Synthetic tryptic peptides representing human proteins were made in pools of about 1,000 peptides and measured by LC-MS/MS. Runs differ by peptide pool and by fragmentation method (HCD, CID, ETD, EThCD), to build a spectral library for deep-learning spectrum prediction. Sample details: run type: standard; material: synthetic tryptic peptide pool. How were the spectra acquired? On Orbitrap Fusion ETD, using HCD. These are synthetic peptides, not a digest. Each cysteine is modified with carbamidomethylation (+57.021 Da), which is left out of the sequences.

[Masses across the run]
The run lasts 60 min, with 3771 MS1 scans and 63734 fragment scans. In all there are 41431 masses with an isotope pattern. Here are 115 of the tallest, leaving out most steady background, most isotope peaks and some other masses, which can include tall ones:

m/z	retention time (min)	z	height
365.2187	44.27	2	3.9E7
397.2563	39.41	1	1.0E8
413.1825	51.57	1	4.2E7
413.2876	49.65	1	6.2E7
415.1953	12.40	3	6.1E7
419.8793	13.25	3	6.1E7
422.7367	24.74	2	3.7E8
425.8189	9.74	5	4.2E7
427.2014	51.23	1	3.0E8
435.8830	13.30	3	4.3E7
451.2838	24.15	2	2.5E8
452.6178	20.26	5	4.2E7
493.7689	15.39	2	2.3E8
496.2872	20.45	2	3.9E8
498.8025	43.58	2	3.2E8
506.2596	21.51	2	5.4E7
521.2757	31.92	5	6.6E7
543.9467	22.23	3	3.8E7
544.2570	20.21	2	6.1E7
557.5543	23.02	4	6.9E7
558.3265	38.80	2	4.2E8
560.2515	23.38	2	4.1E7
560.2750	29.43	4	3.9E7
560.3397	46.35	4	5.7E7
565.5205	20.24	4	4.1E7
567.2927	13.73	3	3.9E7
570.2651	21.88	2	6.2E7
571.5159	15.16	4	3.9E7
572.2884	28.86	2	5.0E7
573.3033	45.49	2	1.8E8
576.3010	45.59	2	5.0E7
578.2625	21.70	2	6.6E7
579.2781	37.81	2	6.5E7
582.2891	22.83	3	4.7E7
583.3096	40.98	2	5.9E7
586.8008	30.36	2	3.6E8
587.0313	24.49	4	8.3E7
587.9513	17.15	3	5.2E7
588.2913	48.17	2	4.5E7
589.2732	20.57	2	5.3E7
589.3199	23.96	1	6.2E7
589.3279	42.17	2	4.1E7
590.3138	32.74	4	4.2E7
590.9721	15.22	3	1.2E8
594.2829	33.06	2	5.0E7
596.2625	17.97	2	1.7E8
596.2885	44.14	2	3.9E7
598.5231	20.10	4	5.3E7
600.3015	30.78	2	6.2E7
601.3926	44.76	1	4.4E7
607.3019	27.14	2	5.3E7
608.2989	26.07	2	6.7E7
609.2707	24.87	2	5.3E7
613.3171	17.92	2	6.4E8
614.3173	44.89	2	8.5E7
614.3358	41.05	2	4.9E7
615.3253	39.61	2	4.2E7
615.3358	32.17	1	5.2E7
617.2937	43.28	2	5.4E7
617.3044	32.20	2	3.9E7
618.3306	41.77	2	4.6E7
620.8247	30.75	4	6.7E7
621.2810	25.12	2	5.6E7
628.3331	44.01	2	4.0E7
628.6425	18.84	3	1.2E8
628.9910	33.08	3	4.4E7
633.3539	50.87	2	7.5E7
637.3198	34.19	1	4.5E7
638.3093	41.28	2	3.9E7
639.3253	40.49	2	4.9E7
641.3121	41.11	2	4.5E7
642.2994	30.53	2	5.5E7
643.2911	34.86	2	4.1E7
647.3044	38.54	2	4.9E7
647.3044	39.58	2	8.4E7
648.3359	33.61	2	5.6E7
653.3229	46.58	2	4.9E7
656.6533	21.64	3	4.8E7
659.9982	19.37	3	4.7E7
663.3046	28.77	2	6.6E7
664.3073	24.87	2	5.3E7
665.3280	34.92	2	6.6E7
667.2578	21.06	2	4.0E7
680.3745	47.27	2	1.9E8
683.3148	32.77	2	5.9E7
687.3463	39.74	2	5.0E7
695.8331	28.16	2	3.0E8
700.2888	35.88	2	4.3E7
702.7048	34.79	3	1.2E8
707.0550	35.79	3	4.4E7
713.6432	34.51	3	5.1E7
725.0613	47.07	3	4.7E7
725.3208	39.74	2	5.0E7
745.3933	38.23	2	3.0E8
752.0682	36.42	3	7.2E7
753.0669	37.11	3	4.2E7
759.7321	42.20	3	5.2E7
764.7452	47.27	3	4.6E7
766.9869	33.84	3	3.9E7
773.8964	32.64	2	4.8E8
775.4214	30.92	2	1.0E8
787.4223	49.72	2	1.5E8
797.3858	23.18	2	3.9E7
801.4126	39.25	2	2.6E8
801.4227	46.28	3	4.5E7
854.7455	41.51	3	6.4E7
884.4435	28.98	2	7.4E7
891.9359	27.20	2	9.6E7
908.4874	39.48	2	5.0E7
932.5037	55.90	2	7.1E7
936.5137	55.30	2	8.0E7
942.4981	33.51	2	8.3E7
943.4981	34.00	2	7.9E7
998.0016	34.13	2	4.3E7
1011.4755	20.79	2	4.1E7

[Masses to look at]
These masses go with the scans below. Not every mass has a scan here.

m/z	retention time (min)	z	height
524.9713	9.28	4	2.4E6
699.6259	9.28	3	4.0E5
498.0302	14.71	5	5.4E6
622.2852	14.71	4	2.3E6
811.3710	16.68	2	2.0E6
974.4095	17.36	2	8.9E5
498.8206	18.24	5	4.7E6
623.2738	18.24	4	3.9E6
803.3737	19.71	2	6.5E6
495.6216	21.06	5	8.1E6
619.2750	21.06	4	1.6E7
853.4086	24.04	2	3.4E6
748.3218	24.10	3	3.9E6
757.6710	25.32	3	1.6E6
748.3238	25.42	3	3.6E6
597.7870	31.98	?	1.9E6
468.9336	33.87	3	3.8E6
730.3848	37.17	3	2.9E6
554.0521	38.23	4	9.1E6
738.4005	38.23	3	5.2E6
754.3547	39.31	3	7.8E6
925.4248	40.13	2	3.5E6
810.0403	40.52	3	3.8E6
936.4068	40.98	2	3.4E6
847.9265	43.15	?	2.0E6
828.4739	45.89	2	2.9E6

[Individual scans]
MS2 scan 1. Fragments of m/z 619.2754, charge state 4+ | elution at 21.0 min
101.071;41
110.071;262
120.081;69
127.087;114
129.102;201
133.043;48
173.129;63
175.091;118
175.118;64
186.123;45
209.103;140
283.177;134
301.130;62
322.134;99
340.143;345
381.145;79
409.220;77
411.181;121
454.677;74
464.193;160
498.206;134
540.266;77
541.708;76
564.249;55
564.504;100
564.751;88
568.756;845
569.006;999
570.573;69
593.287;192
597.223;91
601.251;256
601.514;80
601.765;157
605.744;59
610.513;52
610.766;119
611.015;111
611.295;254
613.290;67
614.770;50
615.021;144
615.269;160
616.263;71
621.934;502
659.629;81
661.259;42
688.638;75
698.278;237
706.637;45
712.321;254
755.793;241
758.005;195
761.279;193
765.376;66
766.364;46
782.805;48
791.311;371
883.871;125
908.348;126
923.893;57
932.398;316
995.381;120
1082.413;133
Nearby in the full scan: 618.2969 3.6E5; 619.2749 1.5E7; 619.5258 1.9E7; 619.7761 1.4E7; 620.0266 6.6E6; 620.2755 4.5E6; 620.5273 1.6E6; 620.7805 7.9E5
Peptide: AMHASLPGKADGQQSSFCHCER [very strong]
Annotated peaks: imm(Q) at 101.071; imm(H) at 110.071; imm(F) at 120.081; imm(C(cam)) at 133.043; a2 at 175.091; y1 at 175.118; int GK at 186.123; int HA at 209.103; int PGK at 283.177; y4(2+) at 301.130; b3-H2O at 322.134; b3 at 340.143; y5(2+) at 381.145; int HASL at 409.220; b4 at 411.181; y6(2+) at 454.677; y3 at 464.193; b5 at 498.206; b11(2+) at 540.266; y8(2+) at 541.708; y20(4+) at 568.756; y20(4+) iso1 at 569.006; y14(3+) at 570.573; b6-H2O at 593.287; y9-NH3(2+) at 597.223; y4 at 601.251; y21(4+) at 601.514; y21(4+) iso1 at 601.765; y9(2+) at 605.744; b6 at 611.295; precursor-H2O(4+) at 614.770; precursor-NH3(4+) at 615.021; precursor-NH3(4+) iso1 at 615.269; y16(3+) at 621.934; y17(3+) at 659.629; y10-NH3(2+) at 661.259; y18(3+) at 688.638; y11(2+) at 698.278; y19(3+) at 712.321; y12(2+) at 755.793; y20(3+) at 758.005; y5 at 761.279; b8 at 765.376; y13-NH3(2+) at 782.805; y13(2+) at 791.311; y15(2+) at 883.871; y6 at 908.348; y16-NH3(2+) at 923.893; y16(2+) at 932.398; y7 at 995.381; y8 at 1082.413

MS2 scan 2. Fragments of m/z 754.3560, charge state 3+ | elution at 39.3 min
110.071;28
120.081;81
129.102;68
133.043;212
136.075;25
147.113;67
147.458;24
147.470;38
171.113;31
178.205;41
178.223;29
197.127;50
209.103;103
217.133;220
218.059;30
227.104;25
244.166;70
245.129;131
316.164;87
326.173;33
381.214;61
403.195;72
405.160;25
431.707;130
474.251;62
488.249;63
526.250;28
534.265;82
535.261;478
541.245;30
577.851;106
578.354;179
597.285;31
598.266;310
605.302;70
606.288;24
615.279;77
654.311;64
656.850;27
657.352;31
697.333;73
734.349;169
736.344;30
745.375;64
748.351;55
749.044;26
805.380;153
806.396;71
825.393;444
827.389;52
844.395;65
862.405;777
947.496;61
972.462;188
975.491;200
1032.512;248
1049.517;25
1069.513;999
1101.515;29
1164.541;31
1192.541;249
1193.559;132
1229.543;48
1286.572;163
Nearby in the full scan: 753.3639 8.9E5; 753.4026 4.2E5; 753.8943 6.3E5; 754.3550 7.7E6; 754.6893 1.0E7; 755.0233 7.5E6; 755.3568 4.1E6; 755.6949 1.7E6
Peptide: AHPEVAEAGIGCPFAGVGCSFK [very strong]
Annotated peaks: imm(H) at 110.071; imm(F) at 120.081; y1-H2O at 129.102; imm(C(cam)) at 133.043; y1 at 147.113; int VA at 171.113; b2 at 209.103; int PF-CO at 217.133; int GC at 218.059; int PE at 227.104; int PF at 245.129; int PFA at 316.164; int PEV at 326.173; y3 at 381.214; b8(2+) at 403.195; int CPF at 405.160; b9(2+) at 431.707; b10(2+) at 488.249; int PEVAE at 526.250; b5 at 534.265; y10(2+) at 535.261; y4 at 541.245; int PEVAEA at 597.285; y5 at 598.266; b6 at 605.302; y11(2+) at 615.279; y6 at 697.333; b7 at 734.349; y7-H2O at 736.344; precursor-H2O(3+) at 748.351; b8 at 805.380; b8 iso1 at 806.396; y8 at 825.393; b9-H2O at 844.395; b9 at 862.405; a10 at 947.496; y9 at 972.462; b10 at 975.491; b11 at 1032.512; y10 at 1069.513; a12 at 1164.541; b12 at 1192.541; b12 iso1 at 1193.559; y11 at 1229.543; y12 at 1286.572

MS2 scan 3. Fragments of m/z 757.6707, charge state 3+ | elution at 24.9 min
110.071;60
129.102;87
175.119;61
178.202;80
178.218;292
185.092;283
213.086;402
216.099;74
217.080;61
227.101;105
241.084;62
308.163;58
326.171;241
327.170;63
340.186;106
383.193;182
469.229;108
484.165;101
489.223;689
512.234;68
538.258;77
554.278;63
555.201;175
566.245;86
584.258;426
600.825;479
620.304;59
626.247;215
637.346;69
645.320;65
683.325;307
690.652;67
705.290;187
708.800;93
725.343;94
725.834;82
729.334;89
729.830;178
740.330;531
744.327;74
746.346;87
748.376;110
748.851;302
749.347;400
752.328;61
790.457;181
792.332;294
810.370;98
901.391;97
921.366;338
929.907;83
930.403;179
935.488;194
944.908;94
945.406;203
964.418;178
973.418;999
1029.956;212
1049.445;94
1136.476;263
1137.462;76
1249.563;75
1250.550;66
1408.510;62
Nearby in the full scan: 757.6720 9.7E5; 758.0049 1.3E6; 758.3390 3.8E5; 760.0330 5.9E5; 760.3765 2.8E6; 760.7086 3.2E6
Peptide: DPLGSTQDHALSQESSEPGCR [very strong]
Annotated peaks: imm(H) at 110.071; y1 at 175.119; a2 at 185.092; b2 at 213.086; int SQ at 216.099; int ES at 217.080; int EP at 227.101; b3-H2O at 308.163; b3 at 326.171; b3 iso1 at 327.170; b4 at 383.193; y4 at 489.223; y6 at 705.290; y13(2+) at 729.334; b14(2+) at 740.330; y7 at 792.332; y16(2+) at 901.391; y8 at 921.366; y17(2+) at 944.908; y17(2+) iso1 at 945.406; y18-H2O(2+) at 964.418; y18(2+) at 973.418; y19(2+) at 1029.956; y9 at 1049.445; y10 at 1136.476; y10 iso1 at 1137.462; y11 at 1249.563; y11 iso1 at 1250.550

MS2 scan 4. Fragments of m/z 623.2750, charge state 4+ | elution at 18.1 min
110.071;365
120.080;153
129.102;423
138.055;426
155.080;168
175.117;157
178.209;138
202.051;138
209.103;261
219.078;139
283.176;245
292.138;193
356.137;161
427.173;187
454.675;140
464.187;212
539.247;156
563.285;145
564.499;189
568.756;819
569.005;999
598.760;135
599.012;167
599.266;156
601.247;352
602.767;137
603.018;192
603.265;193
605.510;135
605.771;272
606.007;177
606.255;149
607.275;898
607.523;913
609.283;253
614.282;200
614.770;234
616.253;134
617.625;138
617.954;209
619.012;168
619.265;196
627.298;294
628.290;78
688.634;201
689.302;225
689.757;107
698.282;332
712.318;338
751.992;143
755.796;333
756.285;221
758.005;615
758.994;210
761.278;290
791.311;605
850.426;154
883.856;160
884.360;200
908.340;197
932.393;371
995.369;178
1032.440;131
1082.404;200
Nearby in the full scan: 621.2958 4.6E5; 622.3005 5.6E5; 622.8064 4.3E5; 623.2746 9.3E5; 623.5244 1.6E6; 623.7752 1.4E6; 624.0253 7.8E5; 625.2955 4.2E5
Compared with scan 1, the neutral mass is about 16.00 Da heavier. Recurring here: scan 1's y12(2+), y13(2+), y15(2+), y16(2+), y18(3+), y19(3+), y20(3+) and y20(4+). Shifted by that mass, divided by the ion's charge: that scan's b3 to 356.137, b4 to 427.173, b6 to 627.298, y21(4+) to 605.510.
Peptide: AM[Oxidation]HASLPGKADGQQSSFCHCER [very strong]
Annotated peaks: imm(H) at 110.071; imm(F) at 120.080; b2-CH4SO at 155.080; y1 at 175.117; int HA at 209.103; b2 at 219.078; int PGK at 283.176; b3-CH4SO at 292.138; b3 at 356.137; b4 at 427.173; y6(2+) at 454.675; y3 at 464.187; b11-H2O(2+) at 539.247; b6-CH4SO at 563.285; y20(4+) at 568.756; y20(4+) iso1 at 569.005; y4 at 601.247; y21(4+) at 605.510; y21(4+) iso1 at 605.771; precursor-CH4SO(4+) at 607.275; precursor-CH4SO(4+) iso1 at 607.523; b6-H2O at 609.283; precursor-NH3(4+) at 619.012; precursor-NH3(4+) iso1 at 619.265; b6 at 627.298; b6 iso1 at 628.290; y18(3+) at 688.634; y11-NH3(2+) at 689.757; y11(2+) at 698.282; y19(3+) at 712.318; y12(2+) at 755.796; y12(2+) iso1 at 756.285; y20(3+) at 758.005; y5 at 761.278; y13(2+) at 791.311; y15(2+) at 883.856; y15(2+) iso1 at 884.360; y6 at 908.340; y16(2+) at 932.393; y7 at 995.369; y18(2+) at 1032.440; y8 at 1082.404

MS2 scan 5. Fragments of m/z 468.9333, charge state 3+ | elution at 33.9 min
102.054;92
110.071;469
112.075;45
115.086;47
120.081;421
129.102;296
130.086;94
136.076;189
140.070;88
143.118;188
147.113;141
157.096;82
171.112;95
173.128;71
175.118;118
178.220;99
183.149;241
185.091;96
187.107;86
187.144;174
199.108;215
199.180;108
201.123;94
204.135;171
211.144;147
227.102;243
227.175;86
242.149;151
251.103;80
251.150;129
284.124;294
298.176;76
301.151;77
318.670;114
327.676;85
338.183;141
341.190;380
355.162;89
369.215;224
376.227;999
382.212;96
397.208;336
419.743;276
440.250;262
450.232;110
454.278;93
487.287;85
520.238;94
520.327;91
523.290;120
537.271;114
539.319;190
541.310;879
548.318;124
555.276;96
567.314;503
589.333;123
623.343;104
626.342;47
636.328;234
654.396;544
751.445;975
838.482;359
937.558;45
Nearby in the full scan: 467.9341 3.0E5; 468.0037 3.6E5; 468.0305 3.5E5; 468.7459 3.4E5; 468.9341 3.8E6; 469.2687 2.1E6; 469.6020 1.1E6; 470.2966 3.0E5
Peptide: PEGIAVSPLSLHGK [very strong]
Annotated peaks: imm(E) at 102.054; imm(H) at 110.071; y1-H2O at 129.102; y1-NH3 at 130.086; int GI-CO at 143.118; y1 at 147.113; int SP-CO at 157.096; int GI at 171.112; int LS-CO at 173.128; int PL-CO at 183.149; int SP at 185.091; y2-NH3 at 187.107; a2 at 199.108; int LS at 201.123; y2 at 204.135; int PL at 211.144; b2 at 227.102; int GIA at 242.149; int LH at 251.150; b3 at 284.124; int SPL at 298.176; int SLH at 338.183; y3 at 341.190; a4 at 369.215; y7(2+) at 376.227; b4 at 397.208; y8(2+) at 419.743; b5-H2O at 450.232; y4 at 454.278; a6 at 539.319; y5 at 541.310; int PLSLH at 548.318; b6 at 567.314; b7-H2O at 636.328; y6 at 654.396; y7 at 751.445; y8 at 838.482

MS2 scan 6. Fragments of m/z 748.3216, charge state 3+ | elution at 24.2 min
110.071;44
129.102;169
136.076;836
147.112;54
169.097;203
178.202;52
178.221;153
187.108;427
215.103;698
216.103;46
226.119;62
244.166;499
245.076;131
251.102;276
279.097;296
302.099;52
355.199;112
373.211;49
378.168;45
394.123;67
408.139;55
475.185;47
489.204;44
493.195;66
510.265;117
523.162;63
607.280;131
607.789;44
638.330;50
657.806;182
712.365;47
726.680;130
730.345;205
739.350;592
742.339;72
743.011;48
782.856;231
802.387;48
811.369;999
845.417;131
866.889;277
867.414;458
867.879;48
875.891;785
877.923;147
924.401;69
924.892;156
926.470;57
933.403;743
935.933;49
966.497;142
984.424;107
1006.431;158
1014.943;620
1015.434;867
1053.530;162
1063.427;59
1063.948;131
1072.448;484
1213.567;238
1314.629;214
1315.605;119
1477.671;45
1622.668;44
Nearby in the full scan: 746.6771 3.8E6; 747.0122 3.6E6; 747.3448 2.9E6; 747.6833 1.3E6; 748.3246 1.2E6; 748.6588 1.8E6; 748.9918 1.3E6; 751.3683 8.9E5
Peptide: DVYDEGSYTCSVQTQHEPK [very strong]
Annotated peaks: imm(H) at 110.071; y1-H2O at 129.102; imm(Y) at 136.076; y1 at 147.112; y3(2+) at 187.108; b2 at 215.103; b2 iso1 at 216.103; y2 at 244.166; int DE at 245.076; int SY at 251.102; int YD at 279.097; int DEG at 302.099; y3-H2O at 355.199; y3 at 373.211; b3 at 378.168; int YDE at 408.139; b4-H2O at 475.185; b4 at 493.195; y4 at 510.265; y10(2+) at 607.280; y10(2+) iso1 at 607.789; y5 at 638.330; y11(2+) at 657.806; y12-H2O(2+) at 730.345; precursor-H2O(3+) at 742.339; y13(2+) at 782.856; y14(2+) at 811.369; y15-H2O(2+) at 866.889; y7 at 867.414; y15(2+) at 875.891; y16-H2O(2+) at 924.401; y16-NH3(2+) at 924.892; y16(2+) at 933.403; y8 at 966.497; y17-NH3(2+) at 1006.431; y17(2+) at 1014.943; y17(2+) iso1 at 1015.434; y9 at 1053.530; y10 at 1213.567; y11 at 1314.629; y12 at 1477.671

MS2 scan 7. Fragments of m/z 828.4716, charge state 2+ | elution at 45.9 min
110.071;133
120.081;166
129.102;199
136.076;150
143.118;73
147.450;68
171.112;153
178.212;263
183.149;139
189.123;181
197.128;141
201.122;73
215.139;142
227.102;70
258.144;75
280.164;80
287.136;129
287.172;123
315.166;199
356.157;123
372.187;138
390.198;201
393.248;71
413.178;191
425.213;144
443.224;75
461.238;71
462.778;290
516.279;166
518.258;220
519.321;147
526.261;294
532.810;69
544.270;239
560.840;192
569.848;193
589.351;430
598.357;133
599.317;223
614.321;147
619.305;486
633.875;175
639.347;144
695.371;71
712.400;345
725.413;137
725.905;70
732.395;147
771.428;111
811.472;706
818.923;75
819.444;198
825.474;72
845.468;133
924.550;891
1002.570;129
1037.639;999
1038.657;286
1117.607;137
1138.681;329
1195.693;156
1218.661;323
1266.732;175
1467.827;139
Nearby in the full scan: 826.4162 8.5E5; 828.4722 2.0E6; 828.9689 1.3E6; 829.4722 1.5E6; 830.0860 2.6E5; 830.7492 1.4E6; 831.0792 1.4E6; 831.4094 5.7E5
Peptide: KNVAGEIVLITGAGSGLG [very strong]
Annotated peaks: y2-H2O at 171.112; y2 at 189.123; int IT-H2O at 197.128; int IT at 215.139; int SGL at 258.144; int TGAG at 287.136; y4-H2O at 315.166; y5-H2O at 372.187; y5 at 390.198; y6-H2O at 443.224; y6 at 461.238; b9(2+) at 462.778; y7 at 518.258; b10(2+) at 519.321; b11-H2O(2+) at 560.840; b11(2+) at 569.848; b12-H2O(2+) at 589.351; b12(2+) at 598.357; b6 at 599.317; y8 at 619.305; b13(2+) at 633.875; b7-NH3 at 695.371; b7 at 712.400; b16-H2O(2+) at 725.413; b16-NH3(2+) at 725.905; y9 at 732.395; b8 at 811.472; y10 at 845.468; b9 at 924.550; b10 at 1037.639; b10 iso1 at 1038.657; b11 at 1138.681; b12 at 1195.693; b13 at 1266.732; b16 at 1467.827

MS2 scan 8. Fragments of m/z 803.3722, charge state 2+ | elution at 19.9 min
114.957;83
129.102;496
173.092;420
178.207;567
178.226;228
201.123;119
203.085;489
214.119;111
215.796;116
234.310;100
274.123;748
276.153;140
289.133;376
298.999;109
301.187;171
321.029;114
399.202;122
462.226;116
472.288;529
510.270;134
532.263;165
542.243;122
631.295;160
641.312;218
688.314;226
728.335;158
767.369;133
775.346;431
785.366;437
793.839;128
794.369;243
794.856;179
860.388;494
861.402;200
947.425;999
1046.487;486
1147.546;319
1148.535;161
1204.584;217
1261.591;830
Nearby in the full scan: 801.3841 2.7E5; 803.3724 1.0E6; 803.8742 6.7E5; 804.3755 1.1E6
Peptide: MAAAGGTVSGPSSACKPG [very strong]
Annotated peaks: y2 at 173.092; int TV at 201.123; b2 at 203.085; int AAA at 214.119; b3 at 274.123; int CK at 289.133; y3 at 301.187; y5 at 532.263; b7-H2O at 542.243; y14(2+) at 631.295; b8-H2O at 641.312; y7-H2O at 688.314; b9-H2O at 728.335; b10-H2O at 785.366; precursor-H2O(2+) at 794.369; precursor-NH3(2+) at 794.856; y9 at 860.388; y9 iso1 at 861.402; y10 at 947.425; y11 at 1046.487; y12 at 1147.546; y12 iso1 at 1148.535; y13 at 1204.584; y14 at 1261.591

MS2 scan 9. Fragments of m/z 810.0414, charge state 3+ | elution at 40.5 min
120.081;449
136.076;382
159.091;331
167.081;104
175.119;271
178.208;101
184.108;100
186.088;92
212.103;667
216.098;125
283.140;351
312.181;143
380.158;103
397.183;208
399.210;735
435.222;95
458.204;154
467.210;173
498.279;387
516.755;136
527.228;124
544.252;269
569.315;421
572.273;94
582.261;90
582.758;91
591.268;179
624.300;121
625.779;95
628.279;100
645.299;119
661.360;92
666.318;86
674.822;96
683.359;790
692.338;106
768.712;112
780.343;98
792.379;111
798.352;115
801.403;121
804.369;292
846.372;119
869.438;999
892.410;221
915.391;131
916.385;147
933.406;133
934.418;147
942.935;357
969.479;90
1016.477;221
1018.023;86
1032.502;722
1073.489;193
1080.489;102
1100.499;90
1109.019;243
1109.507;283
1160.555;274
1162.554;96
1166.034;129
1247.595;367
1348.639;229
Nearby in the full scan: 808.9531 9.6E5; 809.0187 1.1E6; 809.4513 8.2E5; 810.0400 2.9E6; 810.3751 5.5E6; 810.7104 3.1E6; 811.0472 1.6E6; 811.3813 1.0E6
Peptide: PNANFTSNSFTSQYWNAVSHR [very strong]
Annotated peaks: imm(F) at 120.081; imm(Y) at 136.076; imm(W) at 159.091; y1 at 175.119; a2 at 184.108; int NA at 186.088; b2 at 212.103; int SQ at 216.098; b3 at 283.140; y2 at 312.181; b4-NH3 at 380.158; b4 at 397.183; y3 at 399.210; y7(2+) at 435.222; y4 at 498.279; y8(2+) at 516.755; b5-NH3 at 527.228; b5 at 544.252; y5 at 569.315; y9-NH3(2+) at 572.273; y10(2+) at 624.300; b6-NH3 at 628.279; b6 at 645.299; y11(2+) at 674.822; y6 at 683.359; precursor-NH3(3+) at 804.369; b8 at 846.372; y7 at 869.438; y15(2+) at 892.410; b9-H2O at 915.391; b9-NH3 at 916.385; b9 at 933.406; y16-NH3(2+) at 934.418; y16(2+) at 942.935; y17(2+) at 1016.477; y8 at 1032.502; y18(2+) at 1073.489; y19-NH3(2+) at 1100.499; y19(2+) at 1109.019; y19(2+) iso1 at 1109.507; y9 at 1160.555; y20(2+) at 1166.034; y10 at 1247.595; y11 at 1348.639

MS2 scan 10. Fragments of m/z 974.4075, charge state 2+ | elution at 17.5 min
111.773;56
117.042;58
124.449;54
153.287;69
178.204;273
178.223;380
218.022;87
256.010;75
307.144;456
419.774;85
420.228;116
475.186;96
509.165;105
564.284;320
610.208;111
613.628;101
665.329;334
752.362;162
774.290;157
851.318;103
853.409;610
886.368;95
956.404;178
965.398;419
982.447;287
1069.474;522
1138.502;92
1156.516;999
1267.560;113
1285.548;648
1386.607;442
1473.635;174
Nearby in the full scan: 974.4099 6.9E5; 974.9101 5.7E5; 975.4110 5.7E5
Peptide: GTDSNSTESSETSTGSLCK [very strong]
Annotated peaks: y2 at 307.144; y3 at 420.228; y5 at 564.284; y6 at 665.329; y7 at 752.362; b8-H2O at 774.290; y8 at 853.409; y17-H2O(2+) at 886.368; precursor-H2O(2+) at 965.398; y9 at 982.447; y11-H2O at 1138.502; y11 at 1156.516; y12-H2O at 1267.560; y12 at 1285.548; y13 at 1386.607; y14 at 1473.635

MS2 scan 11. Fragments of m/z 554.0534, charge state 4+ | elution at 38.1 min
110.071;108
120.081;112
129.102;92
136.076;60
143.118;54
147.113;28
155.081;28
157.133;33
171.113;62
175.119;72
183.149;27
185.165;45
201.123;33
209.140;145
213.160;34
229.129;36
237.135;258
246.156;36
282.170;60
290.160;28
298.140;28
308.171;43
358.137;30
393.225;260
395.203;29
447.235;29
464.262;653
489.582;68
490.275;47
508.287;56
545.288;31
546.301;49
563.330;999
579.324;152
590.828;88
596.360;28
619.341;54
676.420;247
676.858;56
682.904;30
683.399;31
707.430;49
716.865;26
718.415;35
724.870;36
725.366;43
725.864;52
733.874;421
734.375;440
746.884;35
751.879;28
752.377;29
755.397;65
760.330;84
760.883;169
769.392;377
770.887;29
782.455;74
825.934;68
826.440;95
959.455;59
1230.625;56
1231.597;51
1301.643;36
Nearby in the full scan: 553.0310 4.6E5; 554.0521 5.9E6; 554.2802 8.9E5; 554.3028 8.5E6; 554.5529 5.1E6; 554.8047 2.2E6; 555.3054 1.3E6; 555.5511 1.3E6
Peptide: HVASLAKPGTFAGNDAIVAFAR [very strong]
Annotated peaks: imm(H) at 110.071; imm(F) at 120.081; int VA-CO at 143.118; int PG at 155.081; int VA at 171.113; y1 at 175.119; int IV-CO at 185.165; int SL at 201.123; a2 at 209.140; int IV at 213.160; y2-NH3 at 229.129; b2 at 237.135; y2 at 246.156; y5(2+) at 282.170; b3 at 308.171; int AGND at 358.137; y3 at 393.225; b4 at 395.203; y4-NH3 at 447.235; y4 at 464.262; b15(3+) at 489.582; b5-H2O at 490.275; b5 at 508.287; y5-NH3 at 546.301; y5 at 563.330; b6 at 579.324; b12(2+) at 590.828; b13(2+) at 619.341; y6 at 676.420; y13(2+) at 676.858; b15-H2O(2+) at 724.870; b15-NH3(2+) at 725.366; b15-NH3(2+) iso1 at 725.864; b15(2+) at 733.874; b15(2+) iso1 at 734.375; b16-NH3(2+) at 760.883; b16(2+) at 769.392; b17(2+) at 825.934; b17(2+) iso1 at 826.440

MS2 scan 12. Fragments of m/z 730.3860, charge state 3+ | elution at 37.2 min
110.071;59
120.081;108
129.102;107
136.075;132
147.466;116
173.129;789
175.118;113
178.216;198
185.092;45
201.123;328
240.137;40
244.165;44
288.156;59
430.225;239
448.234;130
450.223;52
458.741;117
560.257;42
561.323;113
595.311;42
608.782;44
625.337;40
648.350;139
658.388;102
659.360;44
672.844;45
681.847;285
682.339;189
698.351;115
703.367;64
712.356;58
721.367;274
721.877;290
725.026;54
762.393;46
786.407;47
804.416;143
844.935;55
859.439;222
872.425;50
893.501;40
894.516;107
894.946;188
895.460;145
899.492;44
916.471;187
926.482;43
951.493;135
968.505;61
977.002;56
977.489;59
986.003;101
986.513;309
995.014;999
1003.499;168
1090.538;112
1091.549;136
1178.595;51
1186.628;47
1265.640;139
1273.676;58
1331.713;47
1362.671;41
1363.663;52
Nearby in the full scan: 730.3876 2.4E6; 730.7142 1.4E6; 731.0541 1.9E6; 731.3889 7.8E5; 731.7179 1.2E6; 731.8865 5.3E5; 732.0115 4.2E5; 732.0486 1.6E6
Peptide: ISLTRPGSSSLSSGPNSILCR [very strong]
Annotated peaks: a2 at 173.129; y1 at 175.118; b2 at 201.123; int SSL at 288.156; y7(2+) at 430.225; y3 at 448.234; y8-NH3(2+) at 450.223; y8(2+) at 458.741; y4 at 561.323; y5 at 648.350; y6 at 762.393; y7 at 859.439; b9 at 899.492; y8 at 916.471; b10-H2O at 968.505; y19-H2O(2+) at 986.003; b10 at 986.513; y19(2+) at 995.014; y9 at 1003.499; y10 at 1090.538; y10 iso1 at 1091.549; b12 at 1186.628; b13 at 1273.676

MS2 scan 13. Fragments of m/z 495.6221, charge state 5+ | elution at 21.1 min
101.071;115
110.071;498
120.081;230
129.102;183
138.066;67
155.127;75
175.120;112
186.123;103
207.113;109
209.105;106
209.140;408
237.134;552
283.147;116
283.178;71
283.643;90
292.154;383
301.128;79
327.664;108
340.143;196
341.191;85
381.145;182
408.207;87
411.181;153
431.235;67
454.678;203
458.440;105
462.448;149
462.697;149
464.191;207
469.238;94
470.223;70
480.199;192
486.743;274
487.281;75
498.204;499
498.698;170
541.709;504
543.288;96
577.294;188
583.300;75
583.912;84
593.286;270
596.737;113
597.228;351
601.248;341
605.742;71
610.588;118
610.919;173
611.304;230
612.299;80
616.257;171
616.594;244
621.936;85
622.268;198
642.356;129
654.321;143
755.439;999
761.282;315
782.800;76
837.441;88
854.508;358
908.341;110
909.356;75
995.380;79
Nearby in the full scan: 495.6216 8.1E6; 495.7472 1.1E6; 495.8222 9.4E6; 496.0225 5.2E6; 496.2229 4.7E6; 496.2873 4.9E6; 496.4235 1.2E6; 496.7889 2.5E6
The same neutral mass as scan 1, at another charge and at about the same time. The peaks in common include scan 1's y5, y5(2+), y6, y6(2+), y7, y8(2+), y9(2+) and y16(3+).
Peptide: AMHASLPGKADGQQSSFCHCER [very strong]
Annotated peaks: imm(Q) at 101.071; imm(H) at 110.071; imm(F) at 120.081; y1 at 175.120; int GK at 186.123; int HA at 209.105; int PGK at 283.178; y4(2+) at 301.128; b3 at 340.143; y5(2+) at 381.145; b4 at 411.181; y6(2+) at 454.678; y3 at 464.191; int PGKAD at 469.238; a5 at 470.223; b5-H2O at 480.199; b5 at 498.204; y8(2+) at 541.709; a6 at 583.300; b6-H2O at 593.286; y9-H2O(2+) at 596.737; y9-NH3(2+) at 597.228; y4 at 601.248; y9(2+) at 605.742; b6 at 611.304; b6 iso1 at 612.299; y16(3+) at 621.936; y5 at 761.282; y13-NH3(2+) at 782.800; y6 at 908.341; y6 iso1 at 909.356; y7 at 995.380

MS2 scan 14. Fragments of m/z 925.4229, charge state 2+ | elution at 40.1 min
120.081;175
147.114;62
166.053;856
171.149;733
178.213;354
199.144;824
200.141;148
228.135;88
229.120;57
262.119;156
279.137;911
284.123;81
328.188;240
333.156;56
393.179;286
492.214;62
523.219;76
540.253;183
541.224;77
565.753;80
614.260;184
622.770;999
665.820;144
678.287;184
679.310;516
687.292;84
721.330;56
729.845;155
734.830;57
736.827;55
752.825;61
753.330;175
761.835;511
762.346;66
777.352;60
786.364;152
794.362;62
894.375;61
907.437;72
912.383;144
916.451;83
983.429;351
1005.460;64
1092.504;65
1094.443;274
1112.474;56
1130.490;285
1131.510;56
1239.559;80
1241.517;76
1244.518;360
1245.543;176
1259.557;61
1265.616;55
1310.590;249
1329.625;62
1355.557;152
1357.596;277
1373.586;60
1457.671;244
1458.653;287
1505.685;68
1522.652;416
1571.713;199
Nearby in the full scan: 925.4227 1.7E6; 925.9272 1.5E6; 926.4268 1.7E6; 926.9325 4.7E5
Peptide: VVEPGEQEHSFAFNIM[Oxidation] [very strong]
Annotated peaks: imm(F) at 120.081; y1 at 166.053; a2 at 171.149; b2 at 199.144; int NI-CO at 200.141; int NI at 228.135; int VE at 229.120; int FN at 262.119; y2 at 279.137; int EPG at 284.123; b3 at 328.188; int AFN at 333.156; y3 at 393.179; y4-NH3 at 523.219; y4 at 540.253; int PGEQE at 541.224; int PGEQEH at 678.287; y13-CH4SO(2+) at 729.845; y13-H2O(2+) at 752.825; y13-NH3(2+) at 753.330; y13(2+) at 761.835; y13(2+) iso1 at 762.346; b14-H2O(2+) at 777.352; b14(2+) at 786.364; b9 at 1005.460; b10 at 1092.504; y9-NH3 at 1094.443; b11 at 1239.559; b12 at 1310.590; b13 at 1457.671; y13-CH4SO at 1458.653; y13 at 1522.652; b14 at 1571.713

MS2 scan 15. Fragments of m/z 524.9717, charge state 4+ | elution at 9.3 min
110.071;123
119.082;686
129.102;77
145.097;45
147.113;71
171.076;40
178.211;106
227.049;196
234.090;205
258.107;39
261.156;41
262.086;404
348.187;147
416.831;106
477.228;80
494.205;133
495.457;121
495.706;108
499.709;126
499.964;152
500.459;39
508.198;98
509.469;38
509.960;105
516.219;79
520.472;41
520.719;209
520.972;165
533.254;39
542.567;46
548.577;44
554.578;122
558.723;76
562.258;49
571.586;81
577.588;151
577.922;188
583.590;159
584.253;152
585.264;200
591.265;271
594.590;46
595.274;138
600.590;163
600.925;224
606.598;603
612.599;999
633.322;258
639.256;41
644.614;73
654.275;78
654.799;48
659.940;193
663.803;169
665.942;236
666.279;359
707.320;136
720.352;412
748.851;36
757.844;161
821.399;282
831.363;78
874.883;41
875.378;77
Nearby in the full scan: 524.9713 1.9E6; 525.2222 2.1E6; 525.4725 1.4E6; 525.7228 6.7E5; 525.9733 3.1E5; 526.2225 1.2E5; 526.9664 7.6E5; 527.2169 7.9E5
Peptide: TCSSM[Oxidation]TSHGSSHTSGVESGGK [very strong]
Annotated peaks: imm(H) at 110.071; y1-H2O at 129.102; y1 at 147.113; a2 at 234.090; y3 at 261.156; b2 at 262.086; y4 at 348.187; y5 at 477.228; y20(4+) at 499.709; y20(4+) iso1 at 499.964; precursor-H2O(4+) at 520.472; precursor-NH3(4+) at 520.719; precursor-NH3(4+) iso1 at 520.972; y17(3+) at 554.578; y18(3+) at 583.590; y13(2+) at 595.274; y19(3+) at 612.599; y7 at 633.322; y14-H2O(2+) at 654.799; y14(2+) at 663.803; y20(3+) at 665.942; y20(3+) iso1 at 666.279; y15(2+) at 707.320; y8 at 720.352; y16(2+) at 757.844; y9 at 821.399; y17(2+) at 831.363; y18(2+) at 874.883; y18(2+) iso1 at 875.378

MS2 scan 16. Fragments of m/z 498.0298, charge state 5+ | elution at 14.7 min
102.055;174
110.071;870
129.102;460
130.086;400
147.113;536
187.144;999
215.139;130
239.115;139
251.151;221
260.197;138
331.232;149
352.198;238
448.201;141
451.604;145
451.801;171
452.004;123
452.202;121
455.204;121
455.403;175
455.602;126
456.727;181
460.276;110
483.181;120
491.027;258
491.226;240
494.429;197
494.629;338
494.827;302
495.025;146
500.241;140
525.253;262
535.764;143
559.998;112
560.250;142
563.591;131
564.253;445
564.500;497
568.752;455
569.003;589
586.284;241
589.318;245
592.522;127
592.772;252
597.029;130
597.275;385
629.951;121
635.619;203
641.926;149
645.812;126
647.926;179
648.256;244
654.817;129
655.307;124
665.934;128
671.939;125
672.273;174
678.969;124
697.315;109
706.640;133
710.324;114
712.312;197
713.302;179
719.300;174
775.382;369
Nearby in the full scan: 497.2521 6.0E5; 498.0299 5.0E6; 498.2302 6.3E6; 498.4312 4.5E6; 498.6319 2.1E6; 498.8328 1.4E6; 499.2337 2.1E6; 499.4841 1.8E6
Peptide: TLHTEDTDHQHTASHGEEEALK [very strong]
Annotated peaks: imm(E) at 102.055; imm(H) at 110.071; y1-H2O at 129.102; y1-NH3 at 130.086; y1 at 147.113; a2 at 187.144; b2 at 215.139; int HT at 239.115; int LH at 251.151; y2 at 260.197; y3 at 331.232; b3 at 352.198; y20(5+) at 455.204; y20(5+) iso1 at 455.403; y20(5+) iso2 at 455.602; y8(2+) at 456.727; y4 at 460.276; int HTED at 483.181; precursor-H2O(5+) at 494.429; precursor-NH3(5+) at 494.629; precursor-NH3(5+) iso1 at 494.827; precursor-NH3(5+) iso2 at 495.025; y9(2+) at 500.241; y14(3+) at 525.253; y10(2+) at 535.764; y15(3+) at 563.591; y11(2+) at 586.284; y5 at 589.318; y16(3+) at 597.275; y17(3+) at 635.619; y12-H2O(2+) at 645.812; y12(2+) at 654.817; y12(2+) iso1 at 655.307; b6 at 697.315; y13-NH3(2+) at 710.324; y19(3+) at 712.312; b19(3+) at 719.300; y7 at 775.382

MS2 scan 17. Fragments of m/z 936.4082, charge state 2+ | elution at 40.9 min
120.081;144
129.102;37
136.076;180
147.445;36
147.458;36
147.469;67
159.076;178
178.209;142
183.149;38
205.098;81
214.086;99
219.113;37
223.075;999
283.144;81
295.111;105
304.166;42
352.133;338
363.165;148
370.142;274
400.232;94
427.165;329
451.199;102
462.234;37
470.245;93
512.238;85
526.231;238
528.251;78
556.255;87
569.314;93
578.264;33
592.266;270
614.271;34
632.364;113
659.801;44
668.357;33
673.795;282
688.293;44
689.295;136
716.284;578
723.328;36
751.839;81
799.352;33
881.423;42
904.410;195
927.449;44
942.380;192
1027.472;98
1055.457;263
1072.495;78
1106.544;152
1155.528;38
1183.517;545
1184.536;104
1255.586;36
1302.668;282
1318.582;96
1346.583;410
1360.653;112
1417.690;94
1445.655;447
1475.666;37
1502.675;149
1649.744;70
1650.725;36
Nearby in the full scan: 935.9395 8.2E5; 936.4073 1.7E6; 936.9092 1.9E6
Peptide: AFAEHCPELQYVGFM[Oxidation]G [very strong]
Annotated peaks: imm(F) at 120.081; imm(Y) at 136.076; y2-CH4SO at 159.076; int GF at 205.098; b2 at 219.113; y2 at 223.075; int FM[Oxidation] at 295.111; int VGF at 304.166; y3-H2O at 352.133; y4-CH4SO at 363.165; y3 at 370.142; y4 at 427.165; int VGFM[Oxidation] at 451.199; y5-CH4SO at 462.234; y5 at 526.231; a5 at 528.251; b5 at 556.255; b10(2+) at 592.266; b11(2+) at 673.795; a6 at 688.293; y6 at 689.295; b6 at 716.284; b12(2+) at 723.328; b13(2+) at 751.839; precursor-CH4SO(2+) at 904.410; b8 at 942.380; a9 at 1027.472; b9 at 1055.457; a10 at 1155.528; b10 at 1183.517; b10 iso1 at 1184.536; a11 at 1318.582; b11 at 1346.583; b12 at 1445.655; b13 at 1502.675; b14 at 1649.744; b14 iso1 at 1650.725

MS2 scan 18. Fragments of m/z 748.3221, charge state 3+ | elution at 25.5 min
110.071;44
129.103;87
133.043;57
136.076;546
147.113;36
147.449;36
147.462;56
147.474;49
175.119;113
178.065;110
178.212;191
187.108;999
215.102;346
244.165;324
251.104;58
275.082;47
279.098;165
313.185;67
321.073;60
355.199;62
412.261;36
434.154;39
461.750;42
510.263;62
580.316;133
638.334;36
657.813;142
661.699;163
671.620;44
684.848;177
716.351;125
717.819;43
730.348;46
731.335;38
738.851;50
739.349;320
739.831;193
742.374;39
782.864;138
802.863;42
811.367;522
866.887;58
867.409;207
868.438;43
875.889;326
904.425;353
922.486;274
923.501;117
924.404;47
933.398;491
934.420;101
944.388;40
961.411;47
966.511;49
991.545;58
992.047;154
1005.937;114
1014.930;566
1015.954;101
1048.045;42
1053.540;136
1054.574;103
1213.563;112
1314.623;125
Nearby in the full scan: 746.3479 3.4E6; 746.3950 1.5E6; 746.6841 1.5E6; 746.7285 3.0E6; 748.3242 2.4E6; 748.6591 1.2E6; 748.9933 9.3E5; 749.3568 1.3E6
The same precursor as scan 6. The peaks in common include scan 6's y10, y11, y11(2+), y13(2+), y14(2+), y15(2+), y16(2+) and y17(2+).
Peptide: DVYDEGSYTCSVQTQHEPK [very strong]
Annotated peaks: imm(H) at 110.071; y1-H2O at 129.103; imm(C(cam)) at 133.043; imm(Y) at 136.076; y1 at 147.113; y3(2+) at 187.108; b2 at 215.102; y2 at 244.165; int SY at 251.104; int YD at 279.098; y3-H2O at 355.199; y4 at 510.263; y5 at 638.334; y11(2+) at 657.813; y12-H2O(2+) at 730.348; y6 at 739.349; y13(2+) at 782.864; y14-NH3(2+) at 802.863; y14(2+) at 811.367; y15-H2O(2+) at 866.887; y7 at 867.409; y15(2+) at 875.889; y16-H2O(2+) at 924.404; y16(2+) at 933.398; y8 at 966.511; y17-H2O(2+) at 1005.937; y17(2+) at 1014.930; y9 at 1053.540; y10 at 1213.563; y11 at 1314.623

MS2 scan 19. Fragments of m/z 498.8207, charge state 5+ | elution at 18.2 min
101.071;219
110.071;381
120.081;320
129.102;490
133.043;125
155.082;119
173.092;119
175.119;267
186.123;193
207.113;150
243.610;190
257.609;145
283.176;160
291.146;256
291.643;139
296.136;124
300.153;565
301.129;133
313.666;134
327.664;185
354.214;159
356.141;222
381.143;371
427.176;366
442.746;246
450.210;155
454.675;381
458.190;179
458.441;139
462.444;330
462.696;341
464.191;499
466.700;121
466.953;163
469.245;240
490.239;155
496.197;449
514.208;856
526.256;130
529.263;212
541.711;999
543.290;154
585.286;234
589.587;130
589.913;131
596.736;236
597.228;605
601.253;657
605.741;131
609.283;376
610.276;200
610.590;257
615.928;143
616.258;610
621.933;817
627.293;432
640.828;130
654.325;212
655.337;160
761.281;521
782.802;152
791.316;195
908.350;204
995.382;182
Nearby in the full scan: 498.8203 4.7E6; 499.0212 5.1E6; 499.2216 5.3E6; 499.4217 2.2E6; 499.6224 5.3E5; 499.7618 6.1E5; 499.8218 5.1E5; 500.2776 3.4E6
Same neutral mass as scan 4, in a different charge state and at about the same time. The peaks in common include that scan's y1, y3, y4, y5, y6, y6(2+), y7 and y13(2+).
Peptide: AM[Oxidation]HASLPGKADGQQSSFCHCER [very strong]
Annotated peaks: imm(Q) at 101.071; imm(H) at 110.071; imm(F) at 120.081; imm(C(cam)) at 133.043; b2-CH4SO at 155.082; y1 at 175.119; int GK at 186.123; b5(2+) at 257.609; int PGK at 283.176; int HAS at 296.136; y4(2+) at 301.129; int PGKA at 354.214; b3 at 356.141; y5(2+) at 381.143; b4 at 427.176; b5-CH4SO at 450.210; y6(2+) at 454.675; y3 at 464.191; int PGKAD at 469.245; b5-H2O at 496.197; b5 at 514.208; int PGKADG at 526.256; y8(2+) at 541.711; y15(3+) at 589.587; y15(3+) iso1 at 589.913; y9-H2O(2+) at 596.736; y9-NH3(2+) at 597.228; y4 at 601.253; y9(2+) at 605.741; b6-H2O at 609.283; b6-H2O iso1 at 610.276; y16(3+) at 621.933; b6 at 627.293; y5 at 761.281; y13-NH3(2+) at 782.802; y13(2+) at 791.316; y6 at 908.350; y7 at 995.382

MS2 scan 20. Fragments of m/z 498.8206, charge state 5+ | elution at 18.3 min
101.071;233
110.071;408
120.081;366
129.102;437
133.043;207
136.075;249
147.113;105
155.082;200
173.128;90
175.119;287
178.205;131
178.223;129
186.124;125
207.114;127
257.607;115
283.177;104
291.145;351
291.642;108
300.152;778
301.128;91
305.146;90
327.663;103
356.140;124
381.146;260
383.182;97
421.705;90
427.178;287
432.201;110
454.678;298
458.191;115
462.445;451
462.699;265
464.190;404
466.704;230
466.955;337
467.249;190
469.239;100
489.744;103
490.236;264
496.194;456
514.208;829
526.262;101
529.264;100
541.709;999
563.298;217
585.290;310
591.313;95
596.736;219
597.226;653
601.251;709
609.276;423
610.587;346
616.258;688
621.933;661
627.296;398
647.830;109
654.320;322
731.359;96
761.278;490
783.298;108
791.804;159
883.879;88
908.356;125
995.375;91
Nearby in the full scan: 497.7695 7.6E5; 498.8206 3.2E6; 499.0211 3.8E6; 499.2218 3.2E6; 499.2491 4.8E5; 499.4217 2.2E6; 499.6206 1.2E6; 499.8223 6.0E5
The same precursor as scan 19 and at about the same time. The peaks in common include scan 19's y4(2+), y5, y5(2+), y6, y6(2+), y7, y8(2+) and y16(3+).
Peptide: AM[Oxidation]HASLPGKADGQQSSFCHCER [very strong]
Annotated peaks: imm(Q) at 101.071; imm(H) at 110.071; imm(F) at 120.081; imm(C(cam)) at 133.043; b2-CH4SO at 155.082; y1 at 175.119; int GK at 186.124; b5(2+) at 257.607; int PGK at 283.177; y4(2+) at 301.128; b6-H2O(2+) at 305.146; b3 at 356.140; y5(2+) at 381.146; b4 at 427.178; y6(2+) at 454.678; y3 at 464.190; int PGKAD at 469.239; b5-H2O at 496.194; b5 at 514.208; int PGKADG at 526.262; y8(2+) at 541.709; b6-CH4SO at 563.298; y9-H2O(2+) at 596.736; y9-NH3(2+) at 597.226; y4 at 601.251; b6-H2O at 609.276; y16(3+) at 621.933; b6 at 627.296; y5 at 761.278; y15(2+) at 883.879; y6 at 908.356; y7 at 995.375

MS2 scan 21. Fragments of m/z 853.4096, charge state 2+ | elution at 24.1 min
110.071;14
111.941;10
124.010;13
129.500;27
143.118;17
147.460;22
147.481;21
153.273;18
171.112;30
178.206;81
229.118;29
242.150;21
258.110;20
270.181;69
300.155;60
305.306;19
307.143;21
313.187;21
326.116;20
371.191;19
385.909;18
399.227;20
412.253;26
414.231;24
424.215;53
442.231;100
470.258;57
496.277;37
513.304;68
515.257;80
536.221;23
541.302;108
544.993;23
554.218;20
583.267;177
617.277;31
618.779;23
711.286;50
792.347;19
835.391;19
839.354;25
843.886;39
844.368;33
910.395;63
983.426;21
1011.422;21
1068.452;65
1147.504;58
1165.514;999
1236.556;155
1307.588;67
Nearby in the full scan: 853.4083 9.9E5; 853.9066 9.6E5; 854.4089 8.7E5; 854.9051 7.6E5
Peptide: GLVEAAPGTAQSDTTCK [very strong]
Annotated peaks: a2 at 143.118; b2 at 171.112; int VE at 229.118; b3 at 270.181; int VEA at 300.155; y2 at 307.143; int VEAA at 371.191; b4 at 399.227; b5 at 470.258; a6 at 513.304; b6 at 541.302; y11(2+) at 583.267; y12(2+) at 618.779; y6 at 711.286; y7 at 839.354; y8 at 910.395; y9 at 1011.422; y10 at 1068.452; y11-H2O at 1147.504; y11 at 1165.514; y12 at 1236.556; y13 at 1307.588

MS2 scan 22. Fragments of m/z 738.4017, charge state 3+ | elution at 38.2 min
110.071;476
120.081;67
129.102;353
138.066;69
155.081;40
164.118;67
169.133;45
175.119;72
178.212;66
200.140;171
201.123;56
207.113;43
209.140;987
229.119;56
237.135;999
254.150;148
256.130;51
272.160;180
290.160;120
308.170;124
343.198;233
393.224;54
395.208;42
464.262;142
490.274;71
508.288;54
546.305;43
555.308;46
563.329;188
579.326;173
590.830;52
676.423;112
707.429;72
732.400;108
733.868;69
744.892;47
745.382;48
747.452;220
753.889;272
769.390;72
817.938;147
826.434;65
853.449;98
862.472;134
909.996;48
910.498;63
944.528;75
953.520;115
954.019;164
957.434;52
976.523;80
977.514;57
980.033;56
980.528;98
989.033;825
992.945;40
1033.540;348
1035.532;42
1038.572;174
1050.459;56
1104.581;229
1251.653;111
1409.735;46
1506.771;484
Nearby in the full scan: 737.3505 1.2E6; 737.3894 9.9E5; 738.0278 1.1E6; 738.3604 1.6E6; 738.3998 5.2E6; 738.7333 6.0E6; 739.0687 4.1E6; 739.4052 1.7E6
Same neutral mass as scan 11, at another charge and at about the same time. The peaks in common include scan 11's b12(2+), b15(2+), b16(2+), y1, y3, y4, y5 and y6.
Peptide: HVASLAKPGTFAGNDAIVAFAR [very strong]
Annotated peaks: imm(H) at 110.071; imm(F) at 120.081; int PG at 155.081; y1 at 175.119; int AK at 200.140; int SL at 201.123; a2 at 209.140; b2 at 237.135; int ASL-H2O at 254.150; int PGT at 256.130; int ASL at 272.160; b6(2+) at 290.160; b3 at 308.170; int ASLA at 343.198; y3 at 393.224; b4 at 395.208; y4 at 464.262; b5-H2O at 490.274; b5 at 508.288; y5-NH3 at 546.305; b11(2+) at 555.308; y5 at 563.329; b6 at 579.326; b12(2+) at 590.830; y6 at 676.423; b7 at 707.429; precursor-H2O(3+) at 732.400; b15(2+) at 733.868; y15-H2O(2+) at 744.892; y15-NH3(2+) at 745.382; y7 at 747.452; y15(2+) at 753.889; b16(2+) at 769.390; y16(2+) at 817.938; y17(2+) at 853.449; y8 at 862.472; y18(2+) at 909.996; y18(2+) iso1 at 910.498; b10-H2O at 944.528; y19(2+) at 953.520; y19(2+) iso1 at 954.019; y9 at 976.523; y9 iso1 at 977.514; y20-H2O(2+) at 980.033; y20-NH3(2+) at 980.528; y20(2+) at 989.033; y10 at 1033.540; y21(2+) at 1038.572; y11 at 1104.581; y12 at 1251.653; y14 at 1409.735; y15 at 1506.771

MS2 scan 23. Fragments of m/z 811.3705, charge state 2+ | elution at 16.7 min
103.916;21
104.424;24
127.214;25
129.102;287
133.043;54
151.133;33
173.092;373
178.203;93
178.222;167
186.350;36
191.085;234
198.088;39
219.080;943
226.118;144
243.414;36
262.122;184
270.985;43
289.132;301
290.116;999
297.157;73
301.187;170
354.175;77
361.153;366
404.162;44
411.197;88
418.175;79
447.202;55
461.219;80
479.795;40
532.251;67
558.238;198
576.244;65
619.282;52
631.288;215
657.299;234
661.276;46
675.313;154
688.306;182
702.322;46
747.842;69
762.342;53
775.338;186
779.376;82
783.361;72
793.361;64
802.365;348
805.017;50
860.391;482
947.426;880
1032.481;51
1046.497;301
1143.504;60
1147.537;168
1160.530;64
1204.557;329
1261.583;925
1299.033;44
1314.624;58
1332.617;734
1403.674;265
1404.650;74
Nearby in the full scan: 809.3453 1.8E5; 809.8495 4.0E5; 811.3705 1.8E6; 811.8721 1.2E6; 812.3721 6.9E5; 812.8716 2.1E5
Against scan 8, the neutral mass is about 16.00 Da heavier. The peaks in common include that scan's y3, y5, y9, y10, y11, y12, y14 and y14(2+). Shifted by that mass: scan 8's b2 to 219.080, b3 to 290.116.
Peptide: M[Oxidation]AAAGGTVSGPSSACKPG [very strong]
Annotated peaks: imm(C(cam)) at 133.043; y2 at 173.092; a2 at 191.085; b2 at 219.080; b3-CH4SO at 226.118; a3 at 262.122; int CK at 289.132; b3 at 290.116; b4-CH4SO at 297.157; y3 at 301.187; b5-CH4SO at 354.175; b4 at 361.153; b6-CH4SO at 411.197; b5 at 418.175; int SACK at 447.202; y4 at 461.219; y5 at 532.251; b7-H2O at 558.238; b7 at 576.244; y6 at 619.282; y14(2+) at 631.288; b8-H2O at 657.299; b8 at 675.313; y7-H2O at 688.306; y16(2+) at 702.322; b9 at 762.342; precursor-CH4SO(2+) at 779.376; precursor-H2O(2+) at 802.365; y9 at 860.391; y10 at 947.426; y11 at 1046.497; b14-H2O at 1143.504; y12 at 1147.537; y13 at 1204.557; y14 at 1261.583; y15-H2O at 1314.624; y15 at 1332.617; y16 at 1403.674

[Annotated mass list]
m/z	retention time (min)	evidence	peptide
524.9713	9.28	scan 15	TCSSM[Oxidation]TSHGSSHTSGVESGGK
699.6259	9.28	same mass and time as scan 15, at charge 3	TCSSM[Oxidation]TSHGSSHTSGVESGGK
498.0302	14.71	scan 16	TLHTEDTDHQHTASHGEEEALK
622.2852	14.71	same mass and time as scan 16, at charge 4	TLHTEDTDHQHTASHGEEEALK
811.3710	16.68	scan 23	M[Oxidation]AAAGGTVSGPSSACKPG
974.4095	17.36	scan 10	GTDSNSTESSETSTGSLCK
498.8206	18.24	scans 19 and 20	AM[Oxidation]HASLPGKADGQQSSFCHCER
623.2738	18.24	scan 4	AM[Oxidation]HASLPGKADGQQSSFCHCER
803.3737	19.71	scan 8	MAAAGGTVSGPSSACKPG
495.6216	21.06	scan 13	AMHASLPGKADGQQSSFCHCER
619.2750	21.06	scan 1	AMHASLPGKADGQQSSFCHCER
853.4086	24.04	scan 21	GLVEAAPGTAQSDTTCK
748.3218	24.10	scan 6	DVYDEGSYTCSVQTQHEPK
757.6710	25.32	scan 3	DPLGSTQDHALSQESSEPGCR
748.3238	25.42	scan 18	DVYDEGSYTCSVQTQHEPK
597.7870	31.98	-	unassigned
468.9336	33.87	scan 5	PEGIAVSPLSLHGK
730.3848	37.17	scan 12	ISLTRPGSSSLSSGPNSILCR
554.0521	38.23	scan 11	HVASLAKPGTFAGNDAIVAFAR
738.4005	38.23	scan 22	HVASLAKPGTFAGNDAIVAFAR
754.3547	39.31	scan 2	AHPEVAEAGIGCPFAGVGCSFK
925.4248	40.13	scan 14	VVEPGEQEHSFAFNIM[Oxidation]
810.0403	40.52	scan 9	PNANFTSNSFTSQYWNAVSHR
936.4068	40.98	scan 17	AFAEHCPELQYVGFM[Oxidation]G
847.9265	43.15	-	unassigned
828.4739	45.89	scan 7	KNVAGEIVLITGAGSGLG